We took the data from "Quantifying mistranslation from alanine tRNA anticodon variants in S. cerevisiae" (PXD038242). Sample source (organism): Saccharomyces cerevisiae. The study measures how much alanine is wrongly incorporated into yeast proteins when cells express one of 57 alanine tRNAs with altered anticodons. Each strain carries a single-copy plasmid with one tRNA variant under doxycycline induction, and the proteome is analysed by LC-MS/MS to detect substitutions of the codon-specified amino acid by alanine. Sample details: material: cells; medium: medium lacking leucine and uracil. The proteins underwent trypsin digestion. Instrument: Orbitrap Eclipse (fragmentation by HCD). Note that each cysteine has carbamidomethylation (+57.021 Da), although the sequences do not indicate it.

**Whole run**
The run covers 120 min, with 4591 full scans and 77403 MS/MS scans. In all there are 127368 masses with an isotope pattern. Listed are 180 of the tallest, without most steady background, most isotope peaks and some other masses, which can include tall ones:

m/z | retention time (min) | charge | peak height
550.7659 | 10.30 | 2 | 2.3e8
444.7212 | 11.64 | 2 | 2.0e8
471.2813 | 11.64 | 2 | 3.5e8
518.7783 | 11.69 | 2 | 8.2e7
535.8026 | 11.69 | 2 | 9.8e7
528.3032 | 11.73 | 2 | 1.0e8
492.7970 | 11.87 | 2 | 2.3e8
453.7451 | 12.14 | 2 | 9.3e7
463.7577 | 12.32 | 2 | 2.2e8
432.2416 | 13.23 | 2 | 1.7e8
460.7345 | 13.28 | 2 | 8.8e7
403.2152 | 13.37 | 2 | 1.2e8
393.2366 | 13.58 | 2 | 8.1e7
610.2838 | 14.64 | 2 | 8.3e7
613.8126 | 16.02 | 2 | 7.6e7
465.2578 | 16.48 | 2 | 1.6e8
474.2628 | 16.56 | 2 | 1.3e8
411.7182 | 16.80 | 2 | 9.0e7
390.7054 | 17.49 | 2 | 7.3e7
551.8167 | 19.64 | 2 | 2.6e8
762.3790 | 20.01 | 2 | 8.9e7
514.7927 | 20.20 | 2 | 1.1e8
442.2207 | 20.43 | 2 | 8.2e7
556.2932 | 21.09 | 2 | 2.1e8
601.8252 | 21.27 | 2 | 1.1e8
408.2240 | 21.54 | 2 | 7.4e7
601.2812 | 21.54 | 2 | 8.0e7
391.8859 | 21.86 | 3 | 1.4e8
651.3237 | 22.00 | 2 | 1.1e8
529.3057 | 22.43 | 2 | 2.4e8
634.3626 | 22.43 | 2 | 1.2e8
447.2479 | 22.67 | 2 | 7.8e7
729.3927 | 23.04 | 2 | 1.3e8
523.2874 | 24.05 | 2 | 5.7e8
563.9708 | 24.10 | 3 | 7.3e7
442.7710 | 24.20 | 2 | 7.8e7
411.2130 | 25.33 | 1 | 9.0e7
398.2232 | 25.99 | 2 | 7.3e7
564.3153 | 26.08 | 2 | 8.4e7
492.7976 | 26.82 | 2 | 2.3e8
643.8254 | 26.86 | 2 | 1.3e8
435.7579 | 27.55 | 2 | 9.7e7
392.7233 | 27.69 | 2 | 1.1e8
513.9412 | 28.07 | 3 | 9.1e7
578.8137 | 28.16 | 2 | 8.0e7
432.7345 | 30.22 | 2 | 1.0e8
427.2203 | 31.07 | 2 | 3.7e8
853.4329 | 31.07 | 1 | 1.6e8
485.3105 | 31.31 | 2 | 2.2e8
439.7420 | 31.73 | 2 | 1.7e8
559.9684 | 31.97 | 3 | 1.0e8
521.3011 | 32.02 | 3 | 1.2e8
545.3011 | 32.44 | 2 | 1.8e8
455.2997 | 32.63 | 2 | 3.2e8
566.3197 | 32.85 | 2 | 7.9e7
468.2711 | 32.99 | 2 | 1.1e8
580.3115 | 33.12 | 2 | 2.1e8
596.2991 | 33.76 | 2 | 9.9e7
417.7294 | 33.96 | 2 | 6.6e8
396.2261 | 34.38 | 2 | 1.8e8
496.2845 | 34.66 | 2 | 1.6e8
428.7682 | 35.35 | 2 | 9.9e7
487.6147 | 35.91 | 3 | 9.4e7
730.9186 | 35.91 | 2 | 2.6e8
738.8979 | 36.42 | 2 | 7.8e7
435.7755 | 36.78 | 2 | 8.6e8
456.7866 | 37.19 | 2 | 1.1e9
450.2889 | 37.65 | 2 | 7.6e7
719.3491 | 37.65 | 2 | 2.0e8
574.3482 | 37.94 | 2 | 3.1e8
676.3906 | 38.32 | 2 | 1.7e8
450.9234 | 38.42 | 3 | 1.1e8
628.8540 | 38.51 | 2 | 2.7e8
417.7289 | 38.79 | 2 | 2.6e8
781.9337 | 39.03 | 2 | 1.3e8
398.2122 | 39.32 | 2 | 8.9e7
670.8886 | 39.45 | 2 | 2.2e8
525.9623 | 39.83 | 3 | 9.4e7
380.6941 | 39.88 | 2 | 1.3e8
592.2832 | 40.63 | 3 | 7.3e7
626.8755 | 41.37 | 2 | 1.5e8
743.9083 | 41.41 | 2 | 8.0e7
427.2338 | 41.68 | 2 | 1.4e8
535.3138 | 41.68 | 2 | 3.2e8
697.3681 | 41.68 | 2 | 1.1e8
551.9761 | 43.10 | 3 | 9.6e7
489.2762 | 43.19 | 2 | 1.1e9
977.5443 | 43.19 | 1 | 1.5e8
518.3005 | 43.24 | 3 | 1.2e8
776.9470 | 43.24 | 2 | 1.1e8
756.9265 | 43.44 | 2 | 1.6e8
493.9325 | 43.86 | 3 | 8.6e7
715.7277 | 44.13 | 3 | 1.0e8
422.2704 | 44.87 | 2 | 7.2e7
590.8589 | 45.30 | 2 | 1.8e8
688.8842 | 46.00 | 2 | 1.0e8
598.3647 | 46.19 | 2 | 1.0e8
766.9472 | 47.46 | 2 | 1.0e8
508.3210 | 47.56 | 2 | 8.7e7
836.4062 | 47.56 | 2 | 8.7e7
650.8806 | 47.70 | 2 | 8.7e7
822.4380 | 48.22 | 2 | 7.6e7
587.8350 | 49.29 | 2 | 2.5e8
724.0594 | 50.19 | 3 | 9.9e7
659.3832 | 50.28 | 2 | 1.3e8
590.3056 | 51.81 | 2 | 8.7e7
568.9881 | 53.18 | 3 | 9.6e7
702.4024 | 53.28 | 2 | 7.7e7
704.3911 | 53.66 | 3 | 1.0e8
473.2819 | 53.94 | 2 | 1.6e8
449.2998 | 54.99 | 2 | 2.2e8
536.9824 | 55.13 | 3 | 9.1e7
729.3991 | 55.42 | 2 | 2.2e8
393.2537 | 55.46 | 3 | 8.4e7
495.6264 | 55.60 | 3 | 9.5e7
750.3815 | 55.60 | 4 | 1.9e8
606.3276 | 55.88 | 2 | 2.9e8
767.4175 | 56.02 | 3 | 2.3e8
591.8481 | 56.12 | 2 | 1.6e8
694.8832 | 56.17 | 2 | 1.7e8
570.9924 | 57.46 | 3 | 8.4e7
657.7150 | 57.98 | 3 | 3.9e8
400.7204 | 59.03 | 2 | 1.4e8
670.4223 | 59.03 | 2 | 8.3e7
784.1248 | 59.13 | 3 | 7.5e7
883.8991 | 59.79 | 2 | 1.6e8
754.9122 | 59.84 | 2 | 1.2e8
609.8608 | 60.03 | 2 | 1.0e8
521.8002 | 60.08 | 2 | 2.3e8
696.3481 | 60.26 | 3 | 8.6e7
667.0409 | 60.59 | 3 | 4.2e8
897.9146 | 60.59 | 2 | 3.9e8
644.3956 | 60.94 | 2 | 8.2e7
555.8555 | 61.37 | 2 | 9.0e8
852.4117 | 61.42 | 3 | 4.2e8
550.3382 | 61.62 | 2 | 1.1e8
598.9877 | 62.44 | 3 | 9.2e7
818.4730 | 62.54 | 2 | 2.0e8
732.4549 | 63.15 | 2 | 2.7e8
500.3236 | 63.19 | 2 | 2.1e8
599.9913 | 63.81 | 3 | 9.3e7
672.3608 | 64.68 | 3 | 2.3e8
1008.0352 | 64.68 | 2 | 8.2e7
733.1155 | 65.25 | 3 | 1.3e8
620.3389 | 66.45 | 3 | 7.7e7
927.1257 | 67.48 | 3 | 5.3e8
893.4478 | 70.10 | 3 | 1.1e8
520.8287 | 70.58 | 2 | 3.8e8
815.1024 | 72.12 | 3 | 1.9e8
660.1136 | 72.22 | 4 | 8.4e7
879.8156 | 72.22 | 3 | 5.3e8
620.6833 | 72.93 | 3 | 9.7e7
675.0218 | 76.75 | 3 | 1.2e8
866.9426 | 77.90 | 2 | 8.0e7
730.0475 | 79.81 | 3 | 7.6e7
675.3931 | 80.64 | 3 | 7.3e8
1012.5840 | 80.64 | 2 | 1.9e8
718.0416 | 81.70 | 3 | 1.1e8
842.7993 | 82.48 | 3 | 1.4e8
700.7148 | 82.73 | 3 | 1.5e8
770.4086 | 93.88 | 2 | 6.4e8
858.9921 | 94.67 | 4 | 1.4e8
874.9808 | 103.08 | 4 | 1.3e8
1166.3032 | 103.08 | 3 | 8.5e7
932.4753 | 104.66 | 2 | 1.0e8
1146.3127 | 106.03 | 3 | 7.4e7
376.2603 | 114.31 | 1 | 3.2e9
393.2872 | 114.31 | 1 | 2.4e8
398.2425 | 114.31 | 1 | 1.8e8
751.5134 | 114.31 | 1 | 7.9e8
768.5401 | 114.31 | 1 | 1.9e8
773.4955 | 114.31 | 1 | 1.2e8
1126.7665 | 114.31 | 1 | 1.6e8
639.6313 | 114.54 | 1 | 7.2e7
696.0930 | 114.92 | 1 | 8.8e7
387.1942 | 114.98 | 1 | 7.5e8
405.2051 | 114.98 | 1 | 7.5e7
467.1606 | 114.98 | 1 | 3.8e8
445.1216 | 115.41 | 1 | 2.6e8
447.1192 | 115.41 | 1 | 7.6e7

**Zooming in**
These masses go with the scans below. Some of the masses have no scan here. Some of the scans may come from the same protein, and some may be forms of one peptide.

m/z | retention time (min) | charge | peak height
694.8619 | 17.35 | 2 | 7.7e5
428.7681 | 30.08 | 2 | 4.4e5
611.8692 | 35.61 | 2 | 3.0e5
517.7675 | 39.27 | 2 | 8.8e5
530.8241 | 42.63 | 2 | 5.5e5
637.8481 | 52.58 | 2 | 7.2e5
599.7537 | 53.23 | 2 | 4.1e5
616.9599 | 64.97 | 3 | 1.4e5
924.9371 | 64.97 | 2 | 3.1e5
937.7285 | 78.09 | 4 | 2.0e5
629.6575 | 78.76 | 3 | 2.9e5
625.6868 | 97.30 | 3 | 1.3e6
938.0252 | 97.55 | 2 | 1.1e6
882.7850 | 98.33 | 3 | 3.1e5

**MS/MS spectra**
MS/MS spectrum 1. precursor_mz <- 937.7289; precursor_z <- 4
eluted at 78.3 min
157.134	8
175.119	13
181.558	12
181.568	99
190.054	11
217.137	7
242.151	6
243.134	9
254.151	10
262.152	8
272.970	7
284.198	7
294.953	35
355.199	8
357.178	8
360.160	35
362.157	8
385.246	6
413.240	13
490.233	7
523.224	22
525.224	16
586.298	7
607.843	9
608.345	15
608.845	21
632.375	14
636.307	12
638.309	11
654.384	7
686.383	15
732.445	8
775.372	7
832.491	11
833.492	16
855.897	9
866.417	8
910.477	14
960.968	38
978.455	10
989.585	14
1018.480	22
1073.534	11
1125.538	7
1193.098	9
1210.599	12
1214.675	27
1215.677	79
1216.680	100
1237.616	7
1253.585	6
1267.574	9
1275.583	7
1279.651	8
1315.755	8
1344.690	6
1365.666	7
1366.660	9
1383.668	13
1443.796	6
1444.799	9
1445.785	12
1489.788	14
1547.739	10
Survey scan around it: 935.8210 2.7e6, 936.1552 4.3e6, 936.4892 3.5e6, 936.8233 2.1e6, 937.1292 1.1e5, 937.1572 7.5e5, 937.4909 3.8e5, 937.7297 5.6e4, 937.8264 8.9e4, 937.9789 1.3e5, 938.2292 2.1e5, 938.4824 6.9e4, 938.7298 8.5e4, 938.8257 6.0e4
Putative IDs:
1. ALIDLQIK[Acetyl]NLSTM[Oxidation]NVDPLYSSYHYSHPTLAER: very likely
Protein: CAAX prenyl protease 1 (STE24, P47154)
Marked peaks:
y1 175.119
y6 686.383
y8 910.477
y9 1073.534
y10 1210.599
y13 1547.739
y14^2+ 855.897
y16^2+ 960.968
y17^2+ 1018.480
b4 413.240
b6 654.384
a2 157.134
a4 385.246

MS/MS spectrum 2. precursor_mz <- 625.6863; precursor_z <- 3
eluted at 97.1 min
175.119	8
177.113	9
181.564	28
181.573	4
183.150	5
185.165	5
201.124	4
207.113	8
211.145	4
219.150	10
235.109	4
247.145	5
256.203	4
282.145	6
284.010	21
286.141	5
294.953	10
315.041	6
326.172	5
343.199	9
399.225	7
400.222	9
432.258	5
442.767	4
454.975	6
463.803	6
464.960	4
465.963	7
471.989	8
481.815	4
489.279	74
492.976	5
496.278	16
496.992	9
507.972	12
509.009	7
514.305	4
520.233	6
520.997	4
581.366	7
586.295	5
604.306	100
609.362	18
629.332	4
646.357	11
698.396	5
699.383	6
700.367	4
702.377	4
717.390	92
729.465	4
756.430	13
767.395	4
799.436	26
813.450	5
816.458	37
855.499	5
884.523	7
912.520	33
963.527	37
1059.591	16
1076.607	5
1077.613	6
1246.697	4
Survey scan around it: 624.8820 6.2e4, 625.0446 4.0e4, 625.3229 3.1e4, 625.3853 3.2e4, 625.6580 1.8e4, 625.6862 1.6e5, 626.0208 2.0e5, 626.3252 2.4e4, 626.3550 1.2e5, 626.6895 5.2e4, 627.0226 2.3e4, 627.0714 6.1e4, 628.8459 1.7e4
Putative IDs:
1. VGFPLDK[Acetyl]IFVIDGSK[Acetyl]R: very likely
Protein: CAAX prenyl protease 1 (STE24, P47154)
Marked peaks:
y1 175.119
y3 432.258
y4 489.279
y5 604.306
y6 717.390
y7 816.458
y8 963.527
y9 1076.607
b5 514.305
b6 629.332
b7 799.436
b7^2+ 400.222
b8 912.520
b9 1059.591
y5-H2O 586.295
y6-H2O 699.383
y6-NH3 700.367
a8 884.523
internal-PL-CO 183.150
internal-PL 211.145
internal-FV-CO 219.150
internal-FV 247.145
internal-DK[Acetyl] 286.141
internal-PLD 326.172
internal-LDK[Acetyl] 399.225
internal-PLDK[Acetyl] 496.278
internal-PLDK[Acetyl]I 609.362
internal-PLDK[Acetyl]IF 756.430
y9 isotope 1077.613

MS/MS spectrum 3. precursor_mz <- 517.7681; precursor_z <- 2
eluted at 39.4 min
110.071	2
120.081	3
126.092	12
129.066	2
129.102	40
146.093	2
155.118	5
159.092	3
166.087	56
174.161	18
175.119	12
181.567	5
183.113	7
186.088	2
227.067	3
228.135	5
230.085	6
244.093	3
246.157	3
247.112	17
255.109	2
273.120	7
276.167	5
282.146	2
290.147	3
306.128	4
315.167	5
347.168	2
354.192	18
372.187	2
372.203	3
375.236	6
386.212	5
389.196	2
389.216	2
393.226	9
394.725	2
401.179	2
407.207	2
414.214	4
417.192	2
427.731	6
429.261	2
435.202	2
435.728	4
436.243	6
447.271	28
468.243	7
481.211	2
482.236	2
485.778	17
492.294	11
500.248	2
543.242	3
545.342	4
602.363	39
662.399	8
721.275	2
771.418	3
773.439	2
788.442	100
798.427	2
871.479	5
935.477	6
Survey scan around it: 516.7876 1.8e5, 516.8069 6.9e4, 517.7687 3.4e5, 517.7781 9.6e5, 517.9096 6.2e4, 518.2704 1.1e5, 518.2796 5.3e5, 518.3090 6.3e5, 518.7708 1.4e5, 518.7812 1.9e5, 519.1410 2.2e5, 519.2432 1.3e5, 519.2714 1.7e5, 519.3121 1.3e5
Putative IDs:
1. [Acetyl]-SDQK[Acetyl]VFAR: very likely
Protein: AP-2 complex subunit beta (APL1, P27351)
Marked peaks:
y1 175.119
y2 246.157
y3 393.226
y4 492.294
y5 662.399
b4 543.242
y6-NH3 773.439
b2-H2O 227.067
imm F 120.081
imm K(ac)-NH3 126.092

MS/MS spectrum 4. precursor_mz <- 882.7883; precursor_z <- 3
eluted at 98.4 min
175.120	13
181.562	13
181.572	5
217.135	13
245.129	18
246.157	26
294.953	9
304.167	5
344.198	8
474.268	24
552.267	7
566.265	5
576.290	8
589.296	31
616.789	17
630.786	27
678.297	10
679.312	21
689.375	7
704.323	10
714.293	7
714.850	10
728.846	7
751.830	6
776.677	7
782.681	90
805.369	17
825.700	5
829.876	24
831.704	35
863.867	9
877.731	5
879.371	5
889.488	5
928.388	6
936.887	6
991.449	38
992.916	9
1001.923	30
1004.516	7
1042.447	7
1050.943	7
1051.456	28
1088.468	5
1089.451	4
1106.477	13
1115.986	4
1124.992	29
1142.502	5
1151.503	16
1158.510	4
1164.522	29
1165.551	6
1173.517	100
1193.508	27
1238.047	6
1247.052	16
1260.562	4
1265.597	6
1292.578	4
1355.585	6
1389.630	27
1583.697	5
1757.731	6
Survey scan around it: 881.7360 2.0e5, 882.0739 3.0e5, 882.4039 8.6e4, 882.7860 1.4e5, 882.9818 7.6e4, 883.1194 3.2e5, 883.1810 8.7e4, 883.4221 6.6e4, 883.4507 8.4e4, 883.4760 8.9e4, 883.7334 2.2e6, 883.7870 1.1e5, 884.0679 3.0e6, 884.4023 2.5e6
Putative IDs:
1. LSPLQQLLK[Acetyl]GCTTCDSLLNTWR: likely
2. [Acetyl]-LSPLQQLLKGCTTCDSLLNTWR: long shot
Protein: Inositol phosphosphingolipids phospholipase C (ISC1, P40015)
Marked peaks (first sequence):
y1 175.120
y4 576.290
y5 689.375
y7 889.488
y8 1004.516
y10 1265.597
y13 1583.697

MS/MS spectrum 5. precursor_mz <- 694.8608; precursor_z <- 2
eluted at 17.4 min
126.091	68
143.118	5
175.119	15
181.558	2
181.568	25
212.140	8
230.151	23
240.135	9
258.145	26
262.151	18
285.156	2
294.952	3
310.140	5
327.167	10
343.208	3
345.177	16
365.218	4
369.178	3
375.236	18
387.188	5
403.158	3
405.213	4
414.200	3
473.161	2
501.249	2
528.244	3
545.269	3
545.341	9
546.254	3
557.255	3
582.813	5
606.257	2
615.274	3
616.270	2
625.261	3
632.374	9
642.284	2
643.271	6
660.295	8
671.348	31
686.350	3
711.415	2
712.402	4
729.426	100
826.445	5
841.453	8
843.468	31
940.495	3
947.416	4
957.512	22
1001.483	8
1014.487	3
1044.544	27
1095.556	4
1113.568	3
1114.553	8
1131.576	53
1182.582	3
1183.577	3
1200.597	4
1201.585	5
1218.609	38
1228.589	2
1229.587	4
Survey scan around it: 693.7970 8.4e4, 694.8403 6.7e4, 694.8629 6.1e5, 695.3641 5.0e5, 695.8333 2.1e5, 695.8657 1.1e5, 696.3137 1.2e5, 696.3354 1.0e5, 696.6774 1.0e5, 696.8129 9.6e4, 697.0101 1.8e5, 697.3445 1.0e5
Putative IDs:
1. K[Acetyl]SSSNNPSK[Acetyl]LSR: very likely
Protein: AP-2 complex subunit beta (APL1, P27351)
Marked peaks:
y1 175.119
y2 262.151
y3 375.236
y4 545.341
y5 632.374
y6 729.426
y6^2+ 365.218
y7 843.468
y8 957.512
y9 1044.544
y10 1131.576
y11 1218.609
b2 258.145
b3 345.177
b5 546.254
b6 660.295
b9 1014.487
y6-H2O 711.415
y6-NH3 712.402
y7-NH3 826.445
y8-NH3 940.495
y10-H2O 1113.568
y10-NH3 1114.553
y11-H2O 1200.597
y11-NH3 1201.585
b2-H2O 240.135
b3-H2O 327.167
b4-H2O 414.200
b5-H2O 528.244
b6-H2O 642.284
b6-NH3 643.271
a1 143.118
a2 230.151
prec-NH3^2+ 686.350
internal-SSNN 403.158
imm K(ac)-NH3 126.091

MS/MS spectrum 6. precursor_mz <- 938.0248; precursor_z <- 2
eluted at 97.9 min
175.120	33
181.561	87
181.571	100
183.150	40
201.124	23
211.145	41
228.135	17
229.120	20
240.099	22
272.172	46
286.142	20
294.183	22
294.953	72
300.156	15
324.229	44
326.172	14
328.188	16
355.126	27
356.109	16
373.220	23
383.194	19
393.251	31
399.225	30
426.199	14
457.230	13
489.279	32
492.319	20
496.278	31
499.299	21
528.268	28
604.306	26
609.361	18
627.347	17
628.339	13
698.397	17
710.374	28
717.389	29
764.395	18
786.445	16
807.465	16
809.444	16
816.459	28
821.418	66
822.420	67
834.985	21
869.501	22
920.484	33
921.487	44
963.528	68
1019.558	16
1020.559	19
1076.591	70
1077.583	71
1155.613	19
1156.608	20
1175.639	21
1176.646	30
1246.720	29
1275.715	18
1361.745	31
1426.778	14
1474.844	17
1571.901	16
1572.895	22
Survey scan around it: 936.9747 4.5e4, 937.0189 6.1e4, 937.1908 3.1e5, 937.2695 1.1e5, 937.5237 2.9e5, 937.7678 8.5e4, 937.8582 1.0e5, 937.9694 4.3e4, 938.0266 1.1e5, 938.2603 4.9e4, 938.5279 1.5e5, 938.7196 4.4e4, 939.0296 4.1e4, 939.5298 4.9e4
The same neutral mass as scan 2, in a different charge state. The peaks in common include scan 2's y1, y4, y5, y6, y7 and y8.
Putative IDs:
1. VGFPLDK[Acetyl]IFVIDGSK[Acetyl]R: very likely
Protein: CAAX prenyl protease 1 (STE24, P47154)
Marked peaks:
y1 175.120
y4 489.279
y5 604.306
y6 717.389
y7 816.459
y8 963.528
y10 1246.720
y11 1361.745
y13^2+ 786.445
internal-IDG 286.142
internal-PLD 326.172
internal-VID 328.188
internal-LDK[Acetyl] 399.225
internal-PLDK[Acetyl] 496.278
internal-PLDK[Acetyl]I 609.361

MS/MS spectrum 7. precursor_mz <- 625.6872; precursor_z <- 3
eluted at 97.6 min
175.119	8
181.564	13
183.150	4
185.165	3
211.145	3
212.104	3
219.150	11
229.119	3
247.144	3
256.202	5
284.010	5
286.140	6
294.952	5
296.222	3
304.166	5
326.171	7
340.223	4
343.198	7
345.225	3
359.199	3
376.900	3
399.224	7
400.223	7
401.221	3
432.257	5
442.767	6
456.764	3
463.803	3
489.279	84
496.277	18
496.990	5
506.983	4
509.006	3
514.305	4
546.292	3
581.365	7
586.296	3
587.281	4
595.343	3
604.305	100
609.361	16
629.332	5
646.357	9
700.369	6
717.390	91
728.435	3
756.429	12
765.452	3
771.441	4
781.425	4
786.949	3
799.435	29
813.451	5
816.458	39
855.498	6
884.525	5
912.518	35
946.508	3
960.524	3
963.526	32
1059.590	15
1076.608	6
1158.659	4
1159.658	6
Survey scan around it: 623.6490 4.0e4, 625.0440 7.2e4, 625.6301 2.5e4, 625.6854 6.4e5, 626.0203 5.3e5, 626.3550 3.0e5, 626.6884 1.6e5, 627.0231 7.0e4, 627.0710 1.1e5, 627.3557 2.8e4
Same precursor as scan 2. Shared peaks include that scan's y1, y3, y4, y5, y6, y7, y8 and y9.
Putative IDs:
1. VGFPLDK[Acetyl]IFVIDGSK[Acetyl]R: very likely
Protein: CAAX prenyl protease 1 (STE24, P47154)
Marked peaks:
y1 175.119
y2 345.225
y3 432.257
y4 489.279
y5 604.305
y6 717.390
y6^2+ 359.199
y7 816.458
y8 963.526
y9 1076.608
b3 304.166
b4 401.221
b5 514.305
b6 629.332
b7 799.435
b7^2+ 400.223
b8 912.518
b8^2+ 456.764
b9 1059.590
b10 1158.659
y5-H2O 586.296
y5-NH3 587.281
y6-NH3 700.369
y8-NH3 946.508
b7-H2O 781.425
a7 771.441
a8 884.525
internal-PL-CO 183.150
internal-PL 211.145
internal-FV-CO 219.150
internal-LD 229.119
internal-FV 247.144
internal-DK[Acetyl] 286.140
internal-PLD 326.171
internal-LDK[Acetyl] 399.224
internal-PLDK[Acetyl] 496.277
internal-DK[Acetyl]IF 546.292
internal-PLDK[Acetyl]I 609.361
internal-PLDK[Acetyl]IF 756.429

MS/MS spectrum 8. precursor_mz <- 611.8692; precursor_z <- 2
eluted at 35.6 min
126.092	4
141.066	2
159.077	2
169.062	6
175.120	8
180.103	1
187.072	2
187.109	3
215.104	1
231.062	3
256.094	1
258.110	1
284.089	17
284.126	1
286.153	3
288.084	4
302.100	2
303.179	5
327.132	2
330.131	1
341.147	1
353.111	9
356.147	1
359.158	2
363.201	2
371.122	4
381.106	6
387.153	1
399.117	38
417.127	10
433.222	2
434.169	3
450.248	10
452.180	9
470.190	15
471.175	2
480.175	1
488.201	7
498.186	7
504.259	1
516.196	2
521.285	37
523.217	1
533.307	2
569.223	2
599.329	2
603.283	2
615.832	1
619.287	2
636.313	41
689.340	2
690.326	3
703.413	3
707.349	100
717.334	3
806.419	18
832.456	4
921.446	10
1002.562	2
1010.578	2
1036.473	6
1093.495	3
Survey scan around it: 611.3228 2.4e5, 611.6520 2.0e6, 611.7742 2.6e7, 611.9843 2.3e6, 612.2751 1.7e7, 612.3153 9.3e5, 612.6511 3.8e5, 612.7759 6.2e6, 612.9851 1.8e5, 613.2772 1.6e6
Putative IDs: none found

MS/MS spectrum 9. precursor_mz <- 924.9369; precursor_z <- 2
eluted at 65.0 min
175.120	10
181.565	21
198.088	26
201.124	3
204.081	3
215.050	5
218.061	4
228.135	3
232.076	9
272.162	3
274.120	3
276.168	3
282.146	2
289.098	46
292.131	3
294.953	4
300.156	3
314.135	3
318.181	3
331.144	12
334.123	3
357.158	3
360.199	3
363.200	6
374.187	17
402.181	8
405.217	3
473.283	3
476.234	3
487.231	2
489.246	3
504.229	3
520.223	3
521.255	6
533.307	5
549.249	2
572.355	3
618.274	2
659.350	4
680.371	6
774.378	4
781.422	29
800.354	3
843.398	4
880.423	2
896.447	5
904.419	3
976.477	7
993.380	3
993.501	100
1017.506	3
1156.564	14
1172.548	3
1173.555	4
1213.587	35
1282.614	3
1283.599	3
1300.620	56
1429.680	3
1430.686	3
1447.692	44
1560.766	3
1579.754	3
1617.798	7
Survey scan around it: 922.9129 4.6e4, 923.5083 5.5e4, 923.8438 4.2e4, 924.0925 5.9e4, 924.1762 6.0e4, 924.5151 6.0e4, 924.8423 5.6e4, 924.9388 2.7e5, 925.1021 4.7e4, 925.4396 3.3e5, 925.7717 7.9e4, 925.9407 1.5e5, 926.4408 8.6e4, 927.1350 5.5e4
Putative IDs:
1. ACGLFSGYPDTFK[Acetyl]STR: near certain
Protein: Aminodeoxychorismate synthase (ABZ1, P37254)
Marked peaks:
y1 175.120
y2 276.168
y3 363.200
y4 533.307
y5 680.371
y6 781.422
y7 896.447
y8 993.501
y9 1156.564
y10 1213.587
y11 1300.620
y12 1447.692
y13 1560.766
y14 1617.798
b2 232.076
b3 289.098
b4 402.181
b5 549.249
y8-NH3 976.477
y11-H2O 1282.614
y11-NH3 1283.599
y12-H2O 1429.680
b6-H2O 618.274
a2 204.081
a4 374.187
a5 521.255
internal-CG 218.061
internal-FSG-H2O 274.120
internal-FSG 292.131
internal-PDT 314.135
internal-FK[Acetyl] 318.181
internal-CGL 331.144
internal-FK[Acetyl]S 405.217
y12-H2O isotope 1430.686

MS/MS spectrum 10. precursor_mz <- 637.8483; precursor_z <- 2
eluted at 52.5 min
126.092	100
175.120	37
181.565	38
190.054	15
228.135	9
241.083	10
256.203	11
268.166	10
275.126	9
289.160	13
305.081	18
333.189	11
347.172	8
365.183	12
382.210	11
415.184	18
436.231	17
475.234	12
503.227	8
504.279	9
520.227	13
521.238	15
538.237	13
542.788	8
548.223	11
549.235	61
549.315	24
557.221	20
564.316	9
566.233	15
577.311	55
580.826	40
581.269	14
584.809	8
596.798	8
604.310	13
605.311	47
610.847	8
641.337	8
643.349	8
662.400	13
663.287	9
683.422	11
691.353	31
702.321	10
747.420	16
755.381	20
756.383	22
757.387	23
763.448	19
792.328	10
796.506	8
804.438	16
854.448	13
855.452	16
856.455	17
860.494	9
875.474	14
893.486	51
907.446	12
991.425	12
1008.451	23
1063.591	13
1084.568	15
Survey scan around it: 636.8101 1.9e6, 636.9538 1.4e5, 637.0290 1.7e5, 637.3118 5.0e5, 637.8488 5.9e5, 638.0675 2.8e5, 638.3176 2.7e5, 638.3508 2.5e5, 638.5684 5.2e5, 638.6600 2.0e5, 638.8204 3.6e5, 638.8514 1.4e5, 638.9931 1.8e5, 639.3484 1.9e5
Putative IDs: no reliable match

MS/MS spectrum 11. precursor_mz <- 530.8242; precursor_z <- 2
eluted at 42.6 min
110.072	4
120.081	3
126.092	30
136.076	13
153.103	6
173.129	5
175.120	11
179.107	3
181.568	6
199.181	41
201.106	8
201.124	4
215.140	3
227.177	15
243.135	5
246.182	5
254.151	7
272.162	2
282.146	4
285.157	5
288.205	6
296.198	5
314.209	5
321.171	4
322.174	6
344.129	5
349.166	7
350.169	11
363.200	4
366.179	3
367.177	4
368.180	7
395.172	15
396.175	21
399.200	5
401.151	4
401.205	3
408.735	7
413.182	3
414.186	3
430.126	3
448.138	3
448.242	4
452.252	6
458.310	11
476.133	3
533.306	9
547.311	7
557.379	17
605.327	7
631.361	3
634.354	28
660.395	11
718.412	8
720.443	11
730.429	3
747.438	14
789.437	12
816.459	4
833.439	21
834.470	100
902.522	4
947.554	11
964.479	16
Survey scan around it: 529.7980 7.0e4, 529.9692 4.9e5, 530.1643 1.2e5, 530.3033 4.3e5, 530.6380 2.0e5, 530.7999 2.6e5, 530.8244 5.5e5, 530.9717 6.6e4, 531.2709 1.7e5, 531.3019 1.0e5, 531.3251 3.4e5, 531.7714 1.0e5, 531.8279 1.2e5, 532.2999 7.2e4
Putative IDs:
1. LLSLTK[Acetyl]TSR: near certain
Protein: AP-2 complex subunit beta (APL1, P27351)
Marked peaks:
y1 175.120
y3 363.200
y4 533.306
y5 634.354
y6 747.438
y7 834.470
y8 947.554
b2 227.177
b3 314.209
y7-H2O 816.459
y7-H2O^2+ 408.735
b3-H2O 296.198
a2 199.181
internal-LS-CO 173.129
internal-LS 201.124
internal-LT 215.140
internal-TK[Acetyl]-H2O 254.151
internal-TK[Acetyl] 272.162
imm K(ac)-NH3 126.092

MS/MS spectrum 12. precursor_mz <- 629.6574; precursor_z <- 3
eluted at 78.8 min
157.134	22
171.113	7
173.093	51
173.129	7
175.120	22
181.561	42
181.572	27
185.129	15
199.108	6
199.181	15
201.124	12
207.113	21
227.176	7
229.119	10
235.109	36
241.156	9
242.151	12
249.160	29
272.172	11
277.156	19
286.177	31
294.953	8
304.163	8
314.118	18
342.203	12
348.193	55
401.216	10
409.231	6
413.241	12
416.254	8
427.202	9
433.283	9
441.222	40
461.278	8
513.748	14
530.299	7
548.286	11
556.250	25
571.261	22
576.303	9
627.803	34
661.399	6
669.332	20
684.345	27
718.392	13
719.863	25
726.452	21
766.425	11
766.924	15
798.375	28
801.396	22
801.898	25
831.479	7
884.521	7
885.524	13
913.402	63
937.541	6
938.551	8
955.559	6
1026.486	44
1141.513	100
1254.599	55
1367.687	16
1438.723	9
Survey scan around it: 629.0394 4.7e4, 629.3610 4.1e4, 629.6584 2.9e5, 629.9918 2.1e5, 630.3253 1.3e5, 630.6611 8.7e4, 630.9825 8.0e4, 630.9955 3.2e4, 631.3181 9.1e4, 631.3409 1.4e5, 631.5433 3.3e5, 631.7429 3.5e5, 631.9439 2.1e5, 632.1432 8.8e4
Putative IDs:
1. TAIYALLDLDEIDHER: near certain
Protein: AP-2 complex subunit beta (APL1, P27351)
Marked peaks:
y1 175.120
y2 304.163
y3 441.222
y4 556.250
y5 669.332
y6 798.375
y7 913.402
y8 1026.486
y8^2+ 513.748
y9 1141.513
y9^2+ 571.261
y10 1254.599
y10^2+ 627.803
y11 1367.687
y11^2+ 684.345
y12 1438.723
y12^2+ 719.863
y13^2+ 801.396
b2 173.093
b3 286.177
internal-AI-CO 157.134
internal-AI 185.129
internal-LL-CO 199.181
internal-LD-CO 201.124
internal-YA-CO 207.113
internal-LL 227.176
internal-LD 229.119
internal-YA 235.109
internal-IY-CO 249.160
internal-IY 277.156
internal-LLD 342.203
internal-AIY 348.193
internal-ALLD 413.241
internal-IYAL 461.278
y13^2+ isotope 801.898

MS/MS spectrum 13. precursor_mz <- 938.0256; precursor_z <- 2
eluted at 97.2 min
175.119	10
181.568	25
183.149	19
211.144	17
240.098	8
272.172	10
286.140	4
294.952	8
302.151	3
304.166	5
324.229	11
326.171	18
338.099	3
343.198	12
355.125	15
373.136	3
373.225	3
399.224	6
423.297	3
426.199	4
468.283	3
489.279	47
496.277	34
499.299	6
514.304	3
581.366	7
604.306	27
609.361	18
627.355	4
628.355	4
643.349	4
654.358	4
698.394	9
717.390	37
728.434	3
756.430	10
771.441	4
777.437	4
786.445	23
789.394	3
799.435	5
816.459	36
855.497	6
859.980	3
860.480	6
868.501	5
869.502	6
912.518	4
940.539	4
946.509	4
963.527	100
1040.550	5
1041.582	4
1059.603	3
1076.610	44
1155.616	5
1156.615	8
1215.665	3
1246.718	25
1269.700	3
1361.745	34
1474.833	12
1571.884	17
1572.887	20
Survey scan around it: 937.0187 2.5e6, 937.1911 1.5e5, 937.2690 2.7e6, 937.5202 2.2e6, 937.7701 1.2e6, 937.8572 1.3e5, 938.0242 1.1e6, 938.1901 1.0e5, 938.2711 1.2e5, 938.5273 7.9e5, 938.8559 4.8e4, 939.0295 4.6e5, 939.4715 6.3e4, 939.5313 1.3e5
The same neutral mass as scan 2, in a different charge state and at about the same time. The peaks in common include scan 2's b8, y1, y4, y5, y6, y7, y8 and y9.
Putative IDs:
1. VGFPLDK[Acetyl]IFVIDGSK[Acetyl]R: very likely
Protein: CAAX prenyl protease 1 (STE24, P47154)
Marked peaks:
y1 175.119
y4 489.279
y5 604.306
y6 717.390
y7 816.459
y8 963.527
y9 1076.610
y10 1246.718
y11 1361.745
y12 1474.833
y13 1571.884
y13^2+ 786.445
y14^2+ 859.980
b3 304.166
b5 514.304
b7 799.435
b8 912.518
y8-NH3 946.509
y13-H2O^2+ 777.437
b9-H2O 1041.582
a7 771.441
internal-PL-CO 183.149
internal-PL 211.144
internal-DK[Acetyl] 286.140
internal-GFP 302.151
internal-PLD 326.171
internal-LDK[Acetyl] 399.224
internal-PLDK[Acetyl] 496.277
internal-PLDK[Acetyl]I 609.361
internal-PLDK[Acetyl]IF 756.430
y14^2+ isotope 860.480
y13 isotope 1572.887

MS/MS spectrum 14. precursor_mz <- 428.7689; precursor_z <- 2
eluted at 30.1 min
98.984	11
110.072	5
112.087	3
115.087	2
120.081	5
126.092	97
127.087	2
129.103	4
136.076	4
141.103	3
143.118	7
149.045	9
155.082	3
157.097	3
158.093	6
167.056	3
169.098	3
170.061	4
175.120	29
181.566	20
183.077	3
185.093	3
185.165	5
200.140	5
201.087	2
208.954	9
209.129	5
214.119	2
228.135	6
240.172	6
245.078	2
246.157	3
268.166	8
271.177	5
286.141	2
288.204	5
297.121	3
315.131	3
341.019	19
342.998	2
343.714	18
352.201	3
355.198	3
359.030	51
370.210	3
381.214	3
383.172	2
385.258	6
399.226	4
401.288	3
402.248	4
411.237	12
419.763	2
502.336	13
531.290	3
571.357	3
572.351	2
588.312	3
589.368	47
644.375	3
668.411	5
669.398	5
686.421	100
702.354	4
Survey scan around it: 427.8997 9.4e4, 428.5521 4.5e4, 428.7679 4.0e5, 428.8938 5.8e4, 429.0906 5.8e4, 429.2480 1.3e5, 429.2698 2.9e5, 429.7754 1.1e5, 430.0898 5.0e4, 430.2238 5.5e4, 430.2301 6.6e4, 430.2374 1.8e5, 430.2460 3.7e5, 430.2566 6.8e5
Putative IDs:
1. K[Acetyl]PSTLLR: very likely
Protein: AP-2 complex subunit beta (APL1, P27351)
Marked peaks:
y1 175.120
y2 288.204
y3 401.288
y4 502.336
y5 589.368
y6 686.421
y6^2+ 343.714
b2 268.166
b3 355.198
y1-NH3 158.093
y2-NH3 271.177
y5-H2O 571.357
y6-H2O 668.411
y6-NH3 669.398
a1 143.118
a2 240.172
prec-H2O^2+ 419.763
internal-PS-CO 157.097
internal-PS 185.093
internal-PST 286.141
internal-PSTL 399.226
imm R-NH3 112.087
imm K(ac)-NH3 126.092

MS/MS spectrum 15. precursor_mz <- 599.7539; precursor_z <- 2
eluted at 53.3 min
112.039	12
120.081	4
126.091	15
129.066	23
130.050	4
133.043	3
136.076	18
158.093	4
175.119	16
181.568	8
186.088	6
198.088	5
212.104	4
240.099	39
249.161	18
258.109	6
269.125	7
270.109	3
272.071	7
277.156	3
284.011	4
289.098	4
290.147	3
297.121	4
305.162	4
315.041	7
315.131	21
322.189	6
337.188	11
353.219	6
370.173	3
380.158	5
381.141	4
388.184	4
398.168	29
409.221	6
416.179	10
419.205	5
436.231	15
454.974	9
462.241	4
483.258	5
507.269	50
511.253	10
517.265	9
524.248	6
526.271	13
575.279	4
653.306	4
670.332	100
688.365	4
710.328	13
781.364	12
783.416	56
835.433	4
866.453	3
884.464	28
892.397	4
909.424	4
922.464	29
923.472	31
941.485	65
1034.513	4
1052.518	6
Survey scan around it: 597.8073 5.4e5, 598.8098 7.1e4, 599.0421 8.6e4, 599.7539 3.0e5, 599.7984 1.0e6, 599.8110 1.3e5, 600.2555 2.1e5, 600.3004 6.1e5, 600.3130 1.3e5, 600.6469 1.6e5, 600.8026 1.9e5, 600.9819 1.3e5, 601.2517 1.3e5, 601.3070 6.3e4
Putative IDs:
1. [Acetyl]-SCQAWDFSR: long shot
Protein: Inositol phosphosphingolipids phospholipase C (ISC1, P40015), if the peptide is right
Marked peaks:
y1 175.119
y3 409.221
y4 524.248
y5 710.328
y6 781.364
y7 909.424
b1 130.050
y1-NH3 158.093
y7-NH3 892.397
b2-H2O 272.071
imm F 120.081
imm C(cam) 133.043

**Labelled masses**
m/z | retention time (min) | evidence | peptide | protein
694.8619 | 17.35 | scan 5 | K[Acetyl]SSSNNPSK[Acetyl]LSR | APL1
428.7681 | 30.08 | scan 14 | K[Acetyl]PSTLLR | APL1
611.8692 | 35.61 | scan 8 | no label | -
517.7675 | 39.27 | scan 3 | [Acetyl]-SDQK[Acetyl]VFAR | APL1
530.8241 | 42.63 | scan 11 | LLSLTK[Acetyl]TSR | APL1
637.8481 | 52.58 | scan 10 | no label | -
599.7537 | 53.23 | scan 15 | [Acetyl]-SCQAWDFSR (only a guess) | ISC1, if the peptide is right
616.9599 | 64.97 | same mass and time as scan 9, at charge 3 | ACGLFSGYPDTFK[Acetyl]STR | ABZ1
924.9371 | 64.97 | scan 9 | ACGLFSGYPDTFK[Acetyl]STR | ABZ1
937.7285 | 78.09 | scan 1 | ALIDLQIK[Acetyl]NLSTM[Oxidation]NVDPLYSSYHYSHPTLAER | STE24
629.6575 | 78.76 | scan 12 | TAIYALLDLDEIDHER | APL1
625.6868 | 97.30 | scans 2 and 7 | VGFPLDK[Acetyl]IFVIDGSK[Acetyl]R | STE24
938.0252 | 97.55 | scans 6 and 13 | VGFPLDK[Acetyl]IFVIDGSK[Acetyl]R | STE24
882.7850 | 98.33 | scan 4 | LSPLQQLLK[Acetyl]GCTTCDSLLNTWR (site uncertain) | ISC1

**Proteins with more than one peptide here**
- Scans 1, 2, 6, 7 and 13: 2 peptides of CAAX prenyl protease 1 (STE24, P47154). These scans cover residues 243-258 and 409-440 of its 453 residues.
- Scans 3, 5, 11, 12 and 14: 5 peptides of AP-2 complex subunit beta (APL1, P27351). These scans cover residues 2-9, 149-164, 539-547 and 673-691 of its 700 residues.